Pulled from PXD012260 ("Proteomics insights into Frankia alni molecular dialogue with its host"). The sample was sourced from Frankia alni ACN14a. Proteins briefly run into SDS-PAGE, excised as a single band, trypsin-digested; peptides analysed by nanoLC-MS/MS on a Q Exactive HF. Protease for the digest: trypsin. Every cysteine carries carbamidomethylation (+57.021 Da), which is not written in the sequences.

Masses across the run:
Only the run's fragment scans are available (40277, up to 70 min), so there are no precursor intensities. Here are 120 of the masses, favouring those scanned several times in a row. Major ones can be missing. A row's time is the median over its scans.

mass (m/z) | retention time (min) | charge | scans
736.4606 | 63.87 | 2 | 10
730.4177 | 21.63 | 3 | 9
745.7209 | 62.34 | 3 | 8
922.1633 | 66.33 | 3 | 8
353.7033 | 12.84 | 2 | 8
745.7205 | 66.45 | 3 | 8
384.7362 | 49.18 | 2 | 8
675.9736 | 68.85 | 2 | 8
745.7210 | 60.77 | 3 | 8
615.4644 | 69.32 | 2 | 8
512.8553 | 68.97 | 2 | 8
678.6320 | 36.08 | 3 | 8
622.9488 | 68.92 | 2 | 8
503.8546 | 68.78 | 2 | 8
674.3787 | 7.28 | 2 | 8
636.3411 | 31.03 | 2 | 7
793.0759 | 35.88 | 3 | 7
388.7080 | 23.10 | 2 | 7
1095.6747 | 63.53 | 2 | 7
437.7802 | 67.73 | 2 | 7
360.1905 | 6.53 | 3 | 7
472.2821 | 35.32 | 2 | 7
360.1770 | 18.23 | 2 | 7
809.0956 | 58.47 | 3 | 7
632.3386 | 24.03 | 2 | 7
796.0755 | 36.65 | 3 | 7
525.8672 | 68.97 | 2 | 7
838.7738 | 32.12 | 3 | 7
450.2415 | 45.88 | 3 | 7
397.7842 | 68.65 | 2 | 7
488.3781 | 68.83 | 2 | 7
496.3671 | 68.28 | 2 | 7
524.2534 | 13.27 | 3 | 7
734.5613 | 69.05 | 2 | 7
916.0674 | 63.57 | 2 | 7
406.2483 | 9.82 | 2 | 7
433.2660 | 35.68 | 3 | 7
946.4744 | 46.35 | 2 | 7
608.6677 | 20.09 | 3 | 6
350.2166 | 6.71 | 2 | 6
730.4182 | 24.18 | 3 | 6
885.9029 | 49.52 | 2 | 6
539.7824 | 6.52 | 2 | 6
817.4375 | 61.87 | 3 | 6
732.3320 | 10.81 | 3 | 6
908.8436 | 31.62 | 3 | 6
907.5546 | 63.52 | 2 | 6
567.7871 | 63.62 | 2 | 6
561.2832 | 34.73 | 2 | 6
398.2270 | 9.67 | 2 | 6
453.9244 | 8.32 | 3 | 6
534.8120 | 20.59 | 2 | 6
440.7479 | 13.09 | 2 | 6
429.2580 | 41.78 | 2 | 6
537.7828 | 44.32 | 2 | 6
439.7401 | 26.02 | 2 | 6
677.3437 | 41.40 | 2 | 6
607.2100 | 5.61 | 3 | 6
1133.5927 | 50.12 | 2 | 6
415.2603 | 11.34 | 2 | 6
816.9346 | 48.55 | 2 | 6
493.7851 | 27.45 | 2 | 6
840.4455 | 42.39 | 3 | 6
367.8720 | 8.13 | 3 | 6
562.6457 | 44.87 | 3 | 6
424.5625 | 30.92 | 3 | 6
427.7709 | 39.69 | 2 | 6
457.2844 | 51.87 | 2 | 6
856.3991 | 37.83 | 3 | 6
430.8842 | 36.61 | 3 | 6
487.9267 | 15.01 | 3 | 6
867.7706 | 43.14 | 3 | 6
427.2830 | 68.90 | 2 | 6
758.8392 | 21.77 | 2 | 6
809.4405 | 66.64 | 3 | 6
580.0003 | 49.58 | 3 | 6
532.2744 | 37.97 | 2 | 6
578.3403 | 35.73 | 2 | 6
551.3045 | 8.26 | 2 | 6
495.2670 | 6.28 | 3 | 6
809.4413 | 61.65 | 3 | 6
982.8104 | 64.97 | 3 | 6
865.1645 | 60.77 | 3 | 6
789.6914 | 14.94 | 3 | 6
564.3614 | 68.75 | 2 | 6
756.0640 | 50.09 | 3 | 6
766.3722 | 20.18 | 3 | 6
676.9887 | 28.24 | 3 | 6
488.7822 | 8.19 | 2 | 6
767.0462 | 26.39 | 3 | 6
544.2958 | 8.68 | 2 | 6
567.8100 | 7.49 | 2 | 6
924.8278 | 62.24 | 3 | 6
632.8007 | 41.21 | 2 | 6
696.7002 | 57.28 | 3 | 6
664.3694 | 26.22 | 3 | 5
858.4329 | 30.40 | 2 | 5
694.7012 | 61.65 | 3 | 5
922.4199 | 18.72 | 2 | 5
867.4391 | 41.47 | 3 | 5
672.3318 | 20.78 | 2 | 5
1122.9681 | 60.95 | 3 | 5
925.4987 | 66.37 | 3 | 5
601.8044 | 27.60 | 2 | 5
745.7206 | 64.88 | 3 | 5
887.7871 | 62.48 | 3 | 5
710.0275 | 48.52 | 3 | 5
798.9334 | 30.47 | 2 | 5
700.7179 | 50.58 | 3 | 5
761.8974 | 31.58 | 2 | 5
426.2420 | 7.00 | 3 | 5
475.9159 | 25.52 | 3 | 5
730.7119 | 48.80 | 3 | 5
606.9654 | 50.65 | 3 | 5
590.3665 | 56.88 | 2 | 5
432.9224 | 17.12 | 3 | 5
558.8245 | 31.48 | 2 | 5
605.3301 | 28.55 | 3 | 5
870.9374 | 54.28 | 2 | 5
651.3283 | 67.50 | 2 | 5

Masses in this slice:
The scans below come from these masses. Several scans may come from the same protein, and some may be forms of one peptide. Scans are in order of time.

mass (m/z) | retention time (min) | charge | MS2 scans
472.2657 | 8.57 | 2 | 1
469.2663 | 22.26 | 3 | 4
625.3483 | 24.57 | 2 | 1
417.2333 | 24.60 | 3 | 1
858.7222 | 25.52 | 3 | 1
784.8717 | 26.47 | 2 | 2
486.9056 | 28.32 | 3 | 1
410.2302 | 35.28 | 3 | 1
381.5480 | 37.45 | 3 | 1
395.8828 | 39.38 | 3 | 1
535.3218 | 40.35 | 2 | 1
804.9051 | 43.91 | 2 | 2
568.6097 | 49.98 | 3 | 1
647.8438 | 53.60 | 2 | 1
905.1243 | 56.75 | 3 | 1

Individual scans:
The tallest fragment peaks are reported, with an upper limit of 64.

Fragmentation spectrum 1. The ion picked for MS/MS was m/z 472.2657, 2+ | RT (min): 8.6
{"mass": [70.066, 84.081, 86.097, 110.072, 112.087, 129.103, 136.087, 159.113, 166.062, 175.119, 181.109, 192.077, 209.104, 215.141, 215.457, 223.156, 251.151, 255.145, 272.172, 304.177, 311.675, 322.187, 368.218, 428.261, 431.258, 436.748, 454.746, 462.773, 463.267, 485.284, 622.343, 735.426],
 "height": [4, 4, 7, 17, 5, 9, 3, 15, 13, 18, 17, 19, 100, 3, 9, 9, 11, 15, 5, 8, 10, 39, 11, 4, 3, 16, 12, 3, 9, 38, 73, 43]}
Ion assignments: 175.119: y_1 +R; 272.172: y_2 +P; 428.261: y_4 +GV; 485.284: y_5 +G; 622.343: y_6 +H; 311.675: y_6 2+; 735.426: y_7 +L; 368.218: y_7 2+; 436.748: y_8 2+ +H; 209.104: b_2 +AH; 322.187: b_3 +L; 255.145: y_2-NH3; 304.177: b_3-H2O; 181.109: a_2; 223.156: int(HL-CO); 251.151: int(HL); 70.066: imm(P); 86.097: imm(L/I); 110.072: imm(H); 112.087: imm(R-NH3)
Possible sequences:
  AHLHGGVPR (very high)

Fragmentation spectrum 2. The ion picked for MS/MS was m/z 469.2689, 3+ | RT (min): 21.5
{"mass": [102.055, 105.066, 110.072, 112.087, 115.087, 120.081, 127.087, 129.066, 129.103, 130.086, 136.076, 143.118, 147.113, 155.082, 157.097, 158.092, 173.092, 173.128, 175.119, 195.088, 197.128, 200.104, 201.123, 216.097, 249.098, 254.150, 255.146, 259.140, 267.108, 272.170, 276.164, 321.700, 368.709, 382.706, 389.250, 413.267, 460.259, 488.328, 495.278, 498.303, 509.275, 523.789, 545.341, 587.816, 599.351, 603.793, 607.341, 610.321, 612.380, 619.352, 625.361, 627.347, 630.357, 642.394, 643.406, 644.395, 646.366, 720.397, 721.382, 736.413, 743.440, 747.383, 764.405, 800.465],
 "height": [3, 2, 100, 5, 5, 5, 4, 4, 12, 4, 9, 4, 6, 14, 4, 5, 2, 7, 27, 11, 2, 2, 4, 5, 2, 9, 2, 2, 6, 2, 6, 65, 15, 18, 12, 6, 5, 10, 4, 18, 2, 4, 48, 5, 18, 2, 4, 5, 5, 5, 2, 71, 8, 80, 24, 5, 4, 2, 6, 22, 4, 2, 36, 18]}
Ion assignments: 175.119: y_1 +R; 276.164: y_2 +T; 389.250: y_3 +L; 545.341: y_5 +GV; 642.394: y_6 +P; 321.700: y_6 2+; 498.303: b_4; 627.347: b_5 +E; 764.405: b_6 +H; 382.706: b_6 2+; 509.275: b_9 2+ +PGV; 158.092: y_1-NH3; 259.140: y_2-NH3; 127.087: b_2-NH3 2+; 610.321: b_5-NH3; 747.383: b_6-NH3; 607.341: b_11-H2O 2+; 599.351: a_5; 736.413: a_6; 129.103: int(GV-CO); 155.082: int(PG); 157.097: int(GV); 249.098: int(EH-H2O); 254.150: int(PGV); 267.108: int(EH); 102.055: imm(E); 110.072: imm(H); 112.087: imm(R-NH3)
Possible sequences:
  RLVEEHPGVLTR (very high)

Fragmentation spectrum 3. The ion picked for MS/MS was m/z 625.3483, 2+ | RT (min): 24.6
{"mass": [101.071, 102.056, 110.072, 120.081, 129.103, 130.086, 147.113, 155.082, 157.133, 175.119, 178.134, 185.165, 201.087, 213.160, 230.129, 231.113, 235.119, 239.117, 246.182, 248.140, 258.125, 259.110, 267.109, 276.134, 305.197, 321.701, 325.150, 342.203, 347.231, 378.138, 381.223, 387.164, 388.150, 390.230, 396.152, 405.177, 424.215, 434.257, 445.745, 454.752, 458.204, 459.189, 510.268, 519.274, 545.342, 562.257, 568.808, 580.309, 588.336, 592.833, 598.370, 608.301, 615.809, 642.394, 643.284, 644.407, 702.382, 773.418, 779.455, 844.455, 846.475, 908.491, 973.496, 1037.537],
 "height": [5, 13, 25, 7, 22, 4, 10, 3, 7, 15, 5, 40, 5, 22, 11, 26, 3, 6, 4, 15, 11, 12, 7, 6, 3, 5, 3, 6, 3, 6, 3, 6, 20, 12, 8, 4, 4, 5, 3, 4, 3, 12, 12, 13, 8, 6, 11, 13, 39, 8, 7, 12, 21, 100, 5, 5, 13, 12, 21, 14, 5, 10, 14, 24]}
Against scan 2, the neutral mass is about 156.10 Da lighter. Recurring here: that scan's y_1, y_5, y_6 and y_6 2+. Shifted by that mass: that scan's b_4 to 342.203 (b_3 here), b_6 to 608.301 (b_5 here).
Ion assignments: 175.119: y_1 +R; 545.342: y_5; 642.394: y_6 +P; 321.701: y_6 2+; 779.455: y_7 +H; 390.230: y_7 2+; 908.491: y_8 +E; 454.752: y_8 2+; 1037.537: y_9 +E; 519.274: y_9 2+; 568.808: y_10 2+ +V; 213.160: b_2 +LV; 342.203: b_3 +E; 608.301: b_5 +EH; 381.223: y_7-H2O 2+; 445.745: y_8-H2O 2+; 510.268: y_9-H2O 2+; 185.165: a_2; 580.309: a_5; 155.082: int(PG); 235.119: int(HP); 267.109: int(EH); 378.138: int(EEH-H2O); 396.152: int(EEH); 102.056: imm(E); 110.072: imm(H)
Possible sequences:
  LVEEHPGVLTR (very high)
Likely interfering peptide: QFEAANPGSTVK [z=2] - 147.113: y_1; 246.182: y_2; 276.134: b_2; 347.231: y_3; 405.177: b_3; 588.336: y_6; 702.382: y_7; 773.418: y_8; 844.455: y_9; 973.496: y_10

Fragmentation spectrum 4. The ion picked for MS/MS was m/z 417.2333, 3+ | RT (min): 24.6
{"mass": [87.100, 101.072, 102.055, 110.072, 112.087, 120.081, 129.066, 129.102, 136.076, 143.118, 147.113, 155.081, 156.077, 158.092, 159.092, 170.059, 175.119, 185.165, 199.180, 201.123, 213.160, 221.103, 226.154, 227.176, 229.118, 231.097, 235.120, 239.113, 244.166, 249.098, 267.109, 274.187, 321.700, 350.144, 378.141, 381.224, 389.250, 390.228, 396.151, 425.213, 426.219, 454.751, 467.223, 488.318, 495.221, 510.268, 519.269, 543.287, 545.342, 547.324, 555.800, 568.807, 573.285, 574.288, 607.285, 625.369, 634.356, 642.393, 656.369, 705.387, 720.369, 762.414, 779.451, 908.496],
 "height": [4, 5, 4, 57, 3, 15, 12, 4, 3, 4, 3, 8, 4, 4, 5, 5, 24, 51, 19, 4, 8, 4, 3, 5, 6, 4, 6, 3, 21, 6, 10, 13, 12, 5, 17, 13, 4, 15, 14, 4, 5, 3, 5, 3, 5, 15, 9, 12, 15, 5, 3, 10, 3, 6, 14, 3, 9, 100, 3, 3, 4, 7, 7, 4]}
The same neutral mass as scan 3, in a different charge state and at about the same time. Shared peaks include that scan's y_6, y_6 2+, y_7, y_7 2+, y_8, y_8 2+, y_9 2+ and y_10 2+.
Ion assignments: 175.119: y_1 +R; 389.250: y_3 +LT; 488.318: y_4 +V; 545.342: y_5 +G; 642.393: y_6 +P; 321.700: y_6 2+; 779.451: y_7 +H; 390.228: y_7 2+; 908.496: y_8 +E; 454.751: y_8 2+; 519.269: y_9 2+ +E; 568.807: y_10 2+ +V; 213.160: b_2 +LV; 158.092: y_1-NH3; 625.369: y_6-NH3; 381.224: y_7-H2O 2+; 510.268: y_9-H2O 2+; 185.165: a_2; 155.081: int(PG); 201.123: int(VE-CO); 229.118: int(VE); 235.120: int(HP); 239.113: int(EH-CO); 249.098: int(EH-H2O); 267.109: int(EH); 378.141: int(EEH-H2O); 396.151: int(EEH); 495.221: int(VEEH); 102.055: imm(E); 110.072: imm(H); 112.087: imm(R-NH3)
Possible sequences:
  LVEEHPGVLTR (very high)

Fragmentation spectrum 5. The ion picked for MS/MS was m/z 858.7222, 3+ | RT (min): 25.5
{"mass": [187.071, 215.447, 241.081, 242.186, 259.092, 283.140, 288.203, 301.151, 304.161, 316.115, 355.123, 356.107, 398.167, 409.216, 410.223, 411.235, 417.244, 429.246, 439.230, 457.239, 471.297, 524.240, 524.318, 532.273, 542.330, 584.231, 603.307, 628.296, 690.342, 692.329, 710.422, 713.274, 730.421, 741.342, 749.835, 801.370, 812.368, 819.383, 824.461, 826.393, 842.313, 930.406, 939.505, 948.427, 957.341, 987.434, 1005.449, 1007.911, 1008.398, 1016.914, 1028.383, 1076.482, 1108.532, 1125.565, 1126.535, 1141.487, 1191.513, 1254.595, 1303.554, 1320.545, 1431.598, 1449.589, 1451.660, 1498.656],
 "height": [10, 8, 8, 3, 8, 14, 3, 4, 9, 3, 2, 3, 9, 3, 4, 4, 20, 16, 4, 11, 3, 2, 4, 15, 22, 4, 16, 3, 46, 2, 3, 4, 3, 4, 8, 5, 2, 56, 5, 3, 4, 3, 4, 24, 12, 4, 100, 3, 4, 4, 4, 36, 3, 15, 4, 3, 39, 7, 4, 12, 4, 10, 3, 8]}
Ion assignments: 304.161: y_2 +ER; 417.244: y_3 +I; 532.273: y_4 +D; 603.307: y_5 +A; 690.342: y_6 +S; 819.383: y_7 +E; 948.427: y_8 +E; 1005.449: y_9 +G; 1076.482: y_10 +A; 1191.513: y_11 +D; 1320.545: y_12 +E; 1449.589: y_13 +E; 1016.914: y_19 2+; 242.186: b_2 +IK; 471.297: b_5 +AGT; 542.330: b_6 +A; 710.422: b_8 +PA; 824.461: b_9 +N; 1125.565: b_12 +DGE; 1254.595: b_13 +E; 692.329: b_14 2+ +E; 1498.656: b_15 +D; 749.835: b_15 2+; 801.370: y_7-H2O; 930.406: y_8-H2O; 987.434: y_9-H2O; 1431.598: y_13-H2O; 1007.911: y_19-H2O 2+; 1008.398: y_19-NH3 2+; 524.318: b_6-H2O; 1108.532: b_12-NH3; 187.071: int(GE); 241.081: int(EE-H2O); 259.092: int(EE); 283.140: int(PAN); 301.151: int(AGTA); 316.115: int(GEE); 398.167: int(PAND); 584.231: int(PANDGE)
Possible sequences:
  IKAGTAPANDGEEEDAGEESADIER (very high)

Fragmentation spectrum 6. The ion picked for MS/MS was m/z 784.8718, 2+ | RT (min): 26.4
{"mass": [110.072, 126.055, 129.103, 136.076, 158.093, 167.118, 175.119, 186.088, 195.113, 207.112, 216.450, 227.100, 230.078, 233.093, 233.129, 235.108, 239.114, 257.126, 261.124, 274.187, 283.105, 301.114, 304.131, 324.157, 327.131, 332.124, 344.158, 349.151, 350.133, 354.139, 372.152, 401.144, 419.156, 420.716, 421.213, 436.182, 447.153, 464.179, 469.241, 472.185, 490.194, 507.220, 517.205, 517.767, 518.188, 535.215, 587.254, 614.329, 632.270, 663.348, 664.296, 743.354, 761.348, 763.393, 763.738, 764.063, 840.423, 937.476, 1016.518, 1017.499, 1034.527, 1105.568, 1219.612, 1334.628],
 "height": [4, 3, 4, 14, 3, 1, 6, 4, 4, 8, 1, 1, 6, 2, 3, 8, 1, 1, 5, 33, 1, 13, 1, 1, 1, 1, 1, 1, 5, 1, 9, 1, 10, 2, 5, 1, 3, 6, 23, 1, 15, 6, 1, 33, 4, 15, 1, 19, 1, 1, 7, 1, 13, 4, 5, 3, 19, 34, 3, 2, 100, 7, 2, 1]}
Ion assignments: 175.119: y_1 +R; 274.187: y_2 +V; 614.329: y_5 +PQD; 840.423: y_7 +PE; 420.716: y_7 2+; 937.476: y_8 +P; 469.241: y_8 2+; 1034.527: y_9 +P; 517.767: y_9 2+; 1105.568: y_10 +A; 1219.612: y_11 +N; 1334.628: y_12 +D; 235.108: b_2 +YA; 350.133: b_3 +D; 464.179: b_4 +N; 535.215: b_5 +A; 632.270: b_6 +P; 158.093: y_1-NH3; 1016.518: y_9-H2O; 1017.499: y_9-NH3; 332.124: b_3-H2O; 447.153: b_4-NH3; 517.205: b_5-H2O; 518.188: b_5-NH3; 207.112: a_2; 436.182: a_4; 507.220: a_5; 167.118: int(PP-CO); 186.088: int(NA); 195.113: int(PP); 230.078: int(DN); 301.114: int(ADN); 324.157: int(PPE); 372.152: int(ADNA); 664.296: int(PPEPQD); 136.076: imm(Y)
Possible sequences:
  YADNAPPPEPQDVR (very high)

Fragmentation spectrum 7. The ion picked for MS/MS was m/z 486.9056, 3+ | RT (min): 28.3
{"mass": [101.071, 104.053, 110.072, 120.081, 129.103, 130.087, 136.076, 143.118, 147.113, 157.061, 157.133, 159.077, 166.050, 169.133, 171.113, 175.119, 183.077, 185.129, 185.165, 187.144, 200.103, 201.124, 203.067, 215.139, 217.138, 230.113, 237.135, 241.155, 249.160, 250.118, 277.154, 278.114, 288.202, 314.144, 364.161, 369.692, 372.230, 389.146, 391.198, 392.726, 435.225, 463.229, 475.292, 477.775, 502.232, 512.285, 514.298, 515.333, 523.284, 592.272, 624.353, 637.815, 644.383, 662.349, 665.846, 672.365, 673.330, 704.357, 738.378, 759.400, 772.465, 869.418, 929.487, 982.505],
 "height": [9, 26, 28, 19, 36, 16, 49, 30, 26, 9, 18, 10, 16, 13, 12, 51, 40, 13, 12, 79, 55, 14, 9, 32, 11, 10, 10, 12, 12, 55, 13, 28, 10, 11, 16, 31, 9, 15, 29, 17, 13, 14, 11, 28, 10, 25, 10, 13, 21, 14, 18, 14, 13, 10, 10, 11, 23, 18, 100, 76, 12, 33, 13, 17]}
Ion assignments: 147.113: y_1 +K; 512.285: y_4 +HVE; 738.378: y_6 +PE; 369.692: y_6 2+; 869.418: y_7 +M; 982.505: y_8 +L; 463.229: y_11 3+ +QNY; 200.103: b_2 +AQ; 314.144: b_3 +N; 129.103: y_1-H2O; 130.087: y_1-NH3; 183.077: b_2-NH3; 364.161: int(PEH); 391.198: int(NYL); 592.272: int(PEHVE); 101.071: imm(Q); 104.053: imm(M); 110.072: imm(H); 136.076: imm(Y)
Possible sequences:
  AQNYLMPEHVEK (very high)

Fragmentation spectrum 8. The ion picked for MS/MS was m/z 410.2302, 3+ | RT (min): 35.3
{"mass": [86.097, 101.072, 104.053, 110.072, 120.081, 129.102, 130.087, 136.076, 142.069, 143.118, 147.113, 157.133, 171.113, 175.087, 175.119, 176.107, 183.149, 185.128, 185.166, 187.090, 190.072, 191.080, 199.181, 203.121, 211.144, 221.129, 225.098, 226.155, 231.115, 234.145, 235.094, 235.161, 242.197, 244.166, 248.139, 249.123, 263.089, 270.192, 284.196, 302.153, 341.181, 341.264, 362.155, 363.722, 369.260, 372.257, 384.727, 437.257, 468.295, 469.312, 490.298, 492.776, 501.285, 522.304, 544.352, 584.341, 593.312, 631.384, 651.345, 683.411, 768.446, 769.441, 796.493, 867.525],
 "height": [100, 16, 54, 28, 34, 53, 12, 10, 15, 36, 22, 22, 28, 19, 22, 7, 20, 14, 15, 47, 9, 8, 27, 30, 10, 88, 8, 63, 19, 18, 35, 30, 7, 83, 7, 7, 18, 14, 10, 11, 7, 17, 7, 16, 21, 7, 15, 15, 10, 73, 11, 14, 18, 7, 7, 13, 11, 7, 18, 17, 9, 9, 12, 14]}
Ion assignments: 147.113: y_1 +K; 244.166: y_2 +P; 372.257: y_3 +K; 469.312: y_4 +P; 235.161: y_4 2+; 584.341: y_5 +D; 683.411: y_6 +V; 796.493: y_7 +L; 867.525: y_8 +A; 263.089: b_2 +MM; 362.155: b_3 +V; 129.102: y_1-H2O; 130.087: y_1-NH3; 226.155: y_2-H2O; 235.094: a_2; 284.196: int(VAL); 302.153: int(MVA); 341.181: int(DPK); 86.097: imm(L/I); 104.053: imm(M)
Possible sequences:
  MMVALVDPKPK (very high)

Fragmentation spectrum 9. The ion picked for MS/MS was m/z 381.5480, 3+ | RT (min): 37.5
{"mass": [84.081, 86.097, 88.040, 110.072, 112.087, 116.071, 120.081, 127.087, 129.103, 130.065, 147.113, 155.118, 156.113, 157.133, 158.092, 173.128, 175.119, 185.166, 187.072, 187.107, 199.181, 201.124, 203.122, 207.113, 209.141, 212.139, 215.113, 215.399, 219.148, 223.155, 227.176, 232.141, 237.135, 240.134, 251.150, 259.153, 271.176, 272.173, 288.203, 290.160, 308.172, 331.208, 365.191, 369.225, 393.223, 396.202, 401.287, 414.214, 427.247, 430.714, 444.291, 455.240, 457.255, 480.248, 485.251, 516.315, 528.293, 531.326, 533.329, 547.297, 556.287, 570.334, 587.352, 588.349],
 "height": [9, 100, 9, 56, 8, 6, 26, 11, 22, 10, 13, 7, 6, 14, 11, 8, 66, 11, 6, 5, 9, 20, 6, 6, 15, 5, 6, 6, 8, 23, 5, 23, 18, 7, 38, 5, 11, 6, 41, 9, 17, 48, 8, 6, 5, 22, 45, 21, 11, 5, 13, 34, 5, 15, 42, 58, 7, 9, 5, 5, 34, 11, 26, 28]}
Ion assignments: 175.119: y_1 +R; 288.203: y_2 +L; 401.287: y_3 +I; 516.315: y_4 +D; 587.352: y_5 +A; 251.150: b_2 +HL; 414.214: b_3 +Y; 485.251: b_4 +A; 556.287: b_5 +A; 158.092: y_1-NH3; 271.176: y_2-NH3; 396.202: b_3-H2O; 223.155: a_2; 457.255: a_4; 528.293: a_5; 187.072: int(AD); 199.181: int(IL-CO); 227.176: int(IL); 86.097: imm(L/I); 88.040: imm(D); 110.072: imm(H); 112.087: imm(R-NH3)
Possible sequences:
  HLYAAADILR (very high)

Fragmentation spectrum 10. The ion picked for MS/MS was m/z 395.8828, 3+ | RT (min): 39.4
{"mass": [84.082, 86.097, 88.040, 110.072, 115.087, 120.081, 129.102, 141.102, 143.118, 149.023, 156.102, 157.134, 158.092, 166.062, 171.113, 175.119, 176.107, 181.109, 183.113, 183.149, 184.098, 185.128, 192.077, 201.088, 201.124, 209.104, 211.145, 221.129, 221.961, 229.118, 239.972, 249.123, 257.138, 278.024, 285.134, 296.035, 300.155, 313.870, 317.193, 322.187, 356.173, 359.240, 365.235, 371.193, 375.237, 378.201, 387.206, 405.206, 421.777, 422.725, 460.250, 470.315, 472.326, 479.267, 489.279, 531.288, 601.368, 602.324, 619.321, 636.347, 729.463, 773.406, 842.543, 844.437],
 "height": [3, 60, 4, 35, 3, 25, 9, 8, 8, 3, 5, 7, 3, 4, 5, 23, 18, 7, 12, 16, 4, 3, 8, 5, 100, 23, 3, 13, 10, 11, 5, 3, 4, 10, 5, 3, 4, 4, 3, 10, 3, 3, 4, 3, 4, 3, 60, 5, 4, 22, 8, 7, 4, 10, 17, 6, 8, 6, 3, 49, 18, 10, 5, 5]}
Ion assignments: 175.119: y_1 +R; 375.237: y_3 +TV; 489.279: y_4 +N; 636.347: y_5 +F; 773.406: y_6 +H; 387.206: y_6 2+; 844.437: y_7 +A; 422.725: y_7 2+; 479.267: y_8 2+ +I; 229.118: b_2 +DL; 158.092: y_1-NH3; 619.321: y_5-NH3; 378.201: y_6-H2O 2+; 88.040: a_1; 201.124: a_2; 157.134: int(IA-CO); 181.109: int(AH-CO); 185.128: int(IA); 209.104: int(AH); 257.138: int(HF-CO); 285.134: int(HF); 322.187: int(IAH); 356.173: int(AHF); 86.097: imm(L/I); 110.072: imm(H); 120.081: imm(F)
Possible sequences:
  DLIAHFNTVR (very high)

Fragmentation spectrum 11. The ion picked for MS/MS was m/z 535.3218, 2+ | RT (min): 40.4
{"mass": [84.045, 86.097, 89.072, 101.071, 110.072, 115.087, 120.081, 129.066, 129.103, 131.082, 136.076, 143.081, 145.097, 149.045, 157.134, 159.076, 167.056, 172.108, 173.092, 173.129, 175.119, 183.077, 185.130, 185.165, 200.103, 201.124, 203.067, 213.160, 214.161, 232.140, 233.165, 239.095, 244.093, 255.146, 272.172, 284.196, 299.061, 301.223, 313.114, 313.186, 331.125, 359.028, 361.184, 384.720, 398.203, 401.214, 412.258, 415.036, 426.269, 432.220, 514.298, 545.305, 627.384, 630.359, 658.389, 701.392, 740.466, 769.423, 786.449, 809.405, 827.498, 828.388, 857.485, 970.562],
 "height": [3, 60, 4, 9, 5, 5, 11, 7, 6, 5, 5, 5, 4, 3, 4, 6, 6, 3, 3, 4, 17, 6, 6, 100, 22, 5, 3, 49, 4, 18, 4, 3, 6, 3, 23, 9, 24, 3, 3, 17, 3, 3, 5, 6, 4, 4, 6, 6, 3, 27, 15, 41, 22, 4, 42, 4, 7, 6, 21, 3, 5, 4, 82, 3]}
Ion assignments: 175.119: y_1 +R; 232.140: y_2 +G; 361.184: y_3 +E; 432.220: y_4 +A; 545.305: y_5 +I; 658.389: y_6 +L; 786.449: y_7 +Q; 857.485: y_8 +A; 970.562: y_9 +I; 213.160: b_2 +VI; 284.196: b_3 +A; 412.258: b_4 +Q; 769.423: y_7-NH3; 384.720: y_7-H2O 2+; 185.165: a_2; 157.134: int(IA-CO); 172.108: int(AQ-CO); 185.130: int(IA); 200.103: int(AQ); 313.186: int(IAQ); 426.269: int(IAQL); 84.045: imm(E-H2O); 86.097: imm(L/I); 101.071: imm(Q); 214.161: b_2 M+1
Possible sequences:
  VIAQLIAEGR (very high)
Likely interfering peptide: AGDSLLIEPR [z=2] - 129.066: b_2; 244.093: b_3; 272.172: y_2; 331.125: b_4; 401.214: y_3; 514.298: y_4; 627.384: y_5; 740.466: y_6; 827.498: y_7

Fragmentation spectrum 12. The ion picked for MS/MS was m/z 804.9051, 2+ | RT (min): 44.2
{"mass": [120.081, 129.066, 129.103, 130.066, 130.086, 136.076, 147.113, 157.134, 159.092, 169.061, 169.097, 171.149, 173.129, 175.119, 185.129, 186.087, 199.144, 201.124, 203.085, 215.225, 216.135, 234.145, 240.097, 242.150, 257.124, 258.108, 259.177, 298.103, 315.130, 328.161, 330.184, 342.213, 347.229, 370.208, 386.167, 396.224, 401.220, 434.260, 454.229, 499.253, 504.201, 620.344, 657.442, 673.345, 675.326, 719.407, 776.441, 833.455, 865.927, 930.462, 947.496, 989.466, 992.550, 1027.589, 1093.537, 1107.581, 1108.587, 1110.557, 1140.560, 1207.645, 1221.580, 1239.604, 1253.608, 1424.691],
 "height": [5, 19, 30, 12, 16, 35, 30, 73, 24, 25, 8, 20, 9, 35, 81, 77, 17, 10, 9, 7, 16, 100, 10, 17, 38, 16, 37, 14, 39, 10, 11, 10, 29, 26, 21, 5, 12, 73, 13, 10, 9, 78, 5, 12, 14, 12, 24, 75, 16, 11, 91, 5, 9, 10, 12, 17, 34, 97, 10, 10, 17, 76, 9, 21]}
Ion assignments: 147.113: y_1 +K; 234.145: y_2 +S; 347.229: y_3 +I; 434.260: y_4 +S; 620.344: y_5 +W; 719.407: y_6 +V; 776.441: y_7 +G; 833.455: y_8 +G; 947.496: y_9 +N; 1110.557: y_10 +Y; 1239.604: y_11 +E; 1424.691: y_13 +GQ; 185.129: b_2 +LA; 242.150: b_3 +G; 370.208: b_4 +Q; 499.253: b_5 +E; 989.466: b_10; 129.103: y_1-H2O; 130.086: y_1-NH3; 216.135: y_2-H2O; 930.462: y_9-NH3; 1093.537: y_10-NH3; 1221.580: y_11-H2O; 675.326: y_12-H2O 2+; 157.134: a_2; 342.213: a_4; 129.066: int(AG); 173.129: int(SI-CO); 186.087: int(GQ); 201.124: int(SI); 240.097: int(QE-H2O); 257.124: int(AGQ); 258.108: int(QE); 315.130: int(GQE); 328.161: int(NGGV); 386.167: int(AGQE); 136.076: imm(Y); 159.092: imm(W)
Possible sequences:
  LAGQEYNGGVWSISK (very high)

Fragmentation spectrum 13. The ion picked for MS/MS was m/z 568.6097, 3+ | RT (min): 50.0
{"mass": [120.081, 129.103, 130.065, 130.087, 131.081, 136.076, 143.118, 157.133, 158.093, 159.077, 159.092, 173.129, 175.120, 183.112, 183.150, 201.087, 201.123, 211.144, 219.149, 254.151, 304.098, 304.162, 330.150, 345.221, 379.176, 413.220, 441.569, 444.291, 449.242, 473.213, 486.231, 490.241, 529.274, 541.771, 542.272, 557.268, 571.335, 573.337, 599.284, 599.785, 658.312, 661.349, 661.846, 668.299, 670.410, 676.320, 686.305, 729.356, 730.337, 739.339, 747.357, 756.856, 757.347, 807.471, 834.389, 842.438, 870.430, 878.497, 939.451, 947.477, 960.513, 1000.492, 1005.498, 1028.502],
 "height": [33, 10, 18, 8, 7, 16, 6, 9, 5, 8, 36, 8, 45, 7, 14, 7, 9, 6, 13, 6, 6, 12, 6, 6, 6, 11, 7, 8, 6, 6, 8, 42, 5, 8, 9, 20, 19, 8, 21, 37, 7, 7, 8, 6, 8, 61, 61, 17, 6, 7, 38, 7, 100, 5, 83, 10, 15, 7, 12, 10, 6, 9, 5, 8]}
Ion assignments: 175.120: y_1 +R; 304.162: y_2 +E; 490.241: y_3 +W; 676.320: y_4 +W; 747.357: y_5 +A; 834.389: y_6 +S; 947.477: y_7 +L; 486.231: b_4; 557.268: b_5 +A; 686.305: b_6 +E; 757.347: b_7 +A; 379.176: b_7 2+; 870.430: b_8 +L; 1028.502: b_10 +SA; 158.093: y_1-NH3; 473.213: y_3-NH3; 658.312: y_4-H2O; 330.150: y_4-NH3 2+; 730.337: y_5-NH3; 1000.492: y_8-H2O; 668.299: b_6-H2O; 739.339: b_7-H2O; 939.451: b_9-H2O; 599.284: b_11-NH3 2+; 529.274: a_5; 729.356: a_7; 842.438: a_8; 131.081: int(SA-CO); 159.077: int(SA); 173.129: int(LS-CO); 183.112: int(LS-H2O); 201.087: int(EA); 201.123: int(LS); 159.092: imm(W)
Possible sequences:
  EREAAEALSAWWER (very high)

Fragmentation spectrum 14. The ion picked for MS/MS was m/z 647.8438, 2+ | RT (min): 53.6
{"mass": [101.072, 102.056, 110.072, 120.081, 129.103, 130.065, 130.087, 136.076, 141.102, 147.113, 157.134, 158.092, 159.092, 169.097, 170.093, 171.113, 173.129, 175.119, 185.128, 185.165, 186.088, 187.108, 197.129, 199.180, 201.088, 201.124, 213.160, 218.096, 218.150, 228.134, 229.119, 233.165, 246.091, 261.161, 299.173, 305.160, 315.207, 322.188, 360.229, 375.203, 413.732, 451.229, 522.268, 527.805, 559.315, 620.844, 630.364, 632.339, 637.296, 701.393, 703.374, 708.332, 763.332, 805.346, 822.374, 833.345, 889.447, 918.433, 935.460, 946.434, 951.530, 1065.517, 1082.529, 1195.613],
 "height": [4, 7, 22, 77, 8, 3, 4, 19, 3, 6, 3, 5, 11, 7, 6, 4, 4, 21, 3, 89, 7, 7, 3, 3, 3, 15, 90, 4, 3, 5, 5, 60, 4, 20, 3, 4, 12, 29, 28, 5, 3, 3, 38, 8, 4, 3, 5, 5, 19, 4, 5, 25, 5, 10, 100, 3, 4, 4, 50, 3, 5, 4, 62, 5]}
Ion assignments: 175.119: y_1 +R; 322.188: y_2 +F; 451.229: y_3 +E; 522.268: y_4 +A; 637.296: y_5 +D; 708.332: y_6 +A; 822.374: y_7 +N; 935.460: y_8 +I; 1082.529: y_9 +F; 1195.613: y_10 +L; 213.160: b_2 +VL; 360.229: b_3 +F; 158.092: y_1-NH3; 305.160: y_2-NH3; 805.346: y_7-NH3; 918.433: y_8-NH3; 185.165: a_2; 186.088: int(NA); 201.088: int(AE); 228.134: int(IN); 233.165: int(LF-CO); 261.161: int(LF); 299.173: int(INA); 375.203: int(FIN); 102.056: imm(E); 120.081: imm(F)
Possible sequences:
  VLFINADAEFR (very high)

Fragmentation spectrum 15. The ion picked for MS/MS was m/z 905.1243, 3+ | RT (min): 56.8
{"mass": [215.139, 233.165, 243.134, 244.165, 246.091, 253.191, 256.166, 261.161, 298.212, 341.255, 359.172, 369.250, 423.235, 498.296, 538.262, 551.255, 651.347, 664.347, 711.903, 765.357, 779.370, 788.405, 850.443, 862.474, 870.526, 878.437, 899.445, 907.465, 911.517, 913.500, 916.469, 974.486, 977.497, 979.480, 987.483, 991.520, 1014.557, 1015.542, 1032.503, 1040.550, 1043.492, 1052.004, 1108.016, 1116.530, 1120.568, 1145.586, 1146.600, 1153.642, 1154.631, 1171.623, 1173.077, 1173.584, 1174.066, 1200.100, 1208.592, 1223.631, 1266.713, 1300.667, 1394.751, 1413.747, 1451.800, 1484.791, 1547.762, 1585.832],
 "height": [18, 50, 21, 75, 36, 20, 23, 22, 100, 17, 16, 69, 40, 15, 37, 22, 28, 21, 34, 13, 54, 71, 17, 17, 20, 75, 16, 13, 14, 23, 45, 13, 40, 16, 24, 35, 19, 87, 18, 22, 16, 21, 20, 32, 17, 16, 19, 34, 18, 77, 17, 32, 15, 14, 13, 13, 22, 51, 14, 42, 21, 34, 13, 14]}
Ion assignments: 423.235: y_3 +FTR; 538.262: y_4 +D; 651.347: y_5 +I; 788.405: y_6 +H; 916.469: y_7 +Q; 1015.542: y_8 +V; 1171.623: y_10 +GV; 1300.667: y_11 +E; 1413.747: y_12 +L; 1484.791: y_13 +A; 1585.832: y_14 +T; 850.443: y_15 2+ +N; 907.465: y_16 2+ +N; 987.483: y_17 2+ +C; 1052.004: y_18 2+ +E; 1116.530: y_19 2+ +E; 1173.077: y_20 2+ +L; 1208.592: y_21 2+ +A; 298.212: b_3 +ALL; 369.250: b_4 +A; 1043.492: y_18-NH3 2+; 1108.016: y_19-NH3 2+; 341.255: a_4; 899.445: prec-NH3 3+; 215.139: int(LE-CO); 243.134: int(LE); 256.166: int(GVV); 1173.584: y_20 2+ M+1
Possible sequences:
  ALLALEECNNTALEGVVQHIDFTR (very high)

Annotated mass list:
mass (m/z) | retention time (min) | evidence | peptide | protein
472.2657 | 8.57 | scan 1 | AHLHGGVPR | site-specific DNA-methyltransferase (adenine-specific) (Q0RFV7)
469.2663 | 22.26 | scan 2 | RLVEEHPGVLTR | site-specific DNA-methyltransferase (adenine-specific) (Q0RFV7)
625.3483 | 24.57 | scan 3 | LVEEHPGVLTR | site-specific DNA-methyltransferase (adenine-specific) (Q0RFV7)
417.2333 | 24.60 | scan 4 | LVEEHPGVLTR | site-specific DNA-methyltransferase (adenine-specific) (Q0RFV7)
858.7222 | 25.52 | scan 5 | IKAGTAPANDGEEEDAGEESADIER | site-specific DNA-methyltransferase (adenine-specific) (Q0RFV7)
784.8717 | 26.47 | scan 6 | YADNAPPPEPQDVR | site-specific DNA-methyltransferase (adenine-specific) (Q0RFV7)
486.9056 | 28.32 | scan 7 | AQNYLMPEHVEK | site-specific DNA-methyltransferase (adenine-specific) (Q0RFV7)
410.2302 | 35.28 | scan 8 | MMVALVDPKPK | site-specific DNA-methyltransferase (adenine-specific) (Q0RFV7)
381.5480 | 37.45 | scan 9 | HLYAAADILR | site-specific DNA-methyltransferase (adenine-specific) (Q0RFV7)
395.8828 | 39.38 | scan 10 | DLIAHFNTVR | site-specific DNA-methyltransferase (adenine-specific) (Q0RFV7)
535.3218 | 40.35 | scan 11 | VIAQLIAEGR | site-specific DNA-methyltransferase (adenine-specific) (Q0RFV7)
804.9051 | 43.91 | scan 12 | LAGQEYNGGVWSISK | site-specific DNA-methyltransferase (adenine-specific) (Q0RFV7)
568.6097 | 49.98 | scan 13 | EREAAEALSAWWER | site-specific DNA-methyltransferase (adenine-specific) (Q0RFV7)
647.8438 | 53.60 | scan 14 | VLFINADAEFR | site-specific DNA-methyltransferase (adenine-specific) (Q0RFV7)
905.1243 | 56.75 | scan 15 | ALLALEECNNTALEGVVQHIDFTR | site-specific DNA-methyltransferase (adenine-specific) (Q0RFV7)

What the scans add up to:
- Scans 1, 2, 3, 4, 5, 6, 7, 8, 9, 10, 11, 12, 13, 14 and 15: 14 peptides of site-specific DNA-methyltransferase (adenine-specific) (FRAAL4992, Q0RFV7). These scans cover residues 14-23, 55-64, 109-132, 146-155, 198-208, 241-255, 407-417, 421-432, 467-489, 530-555 and 673-697 of its 806 residues.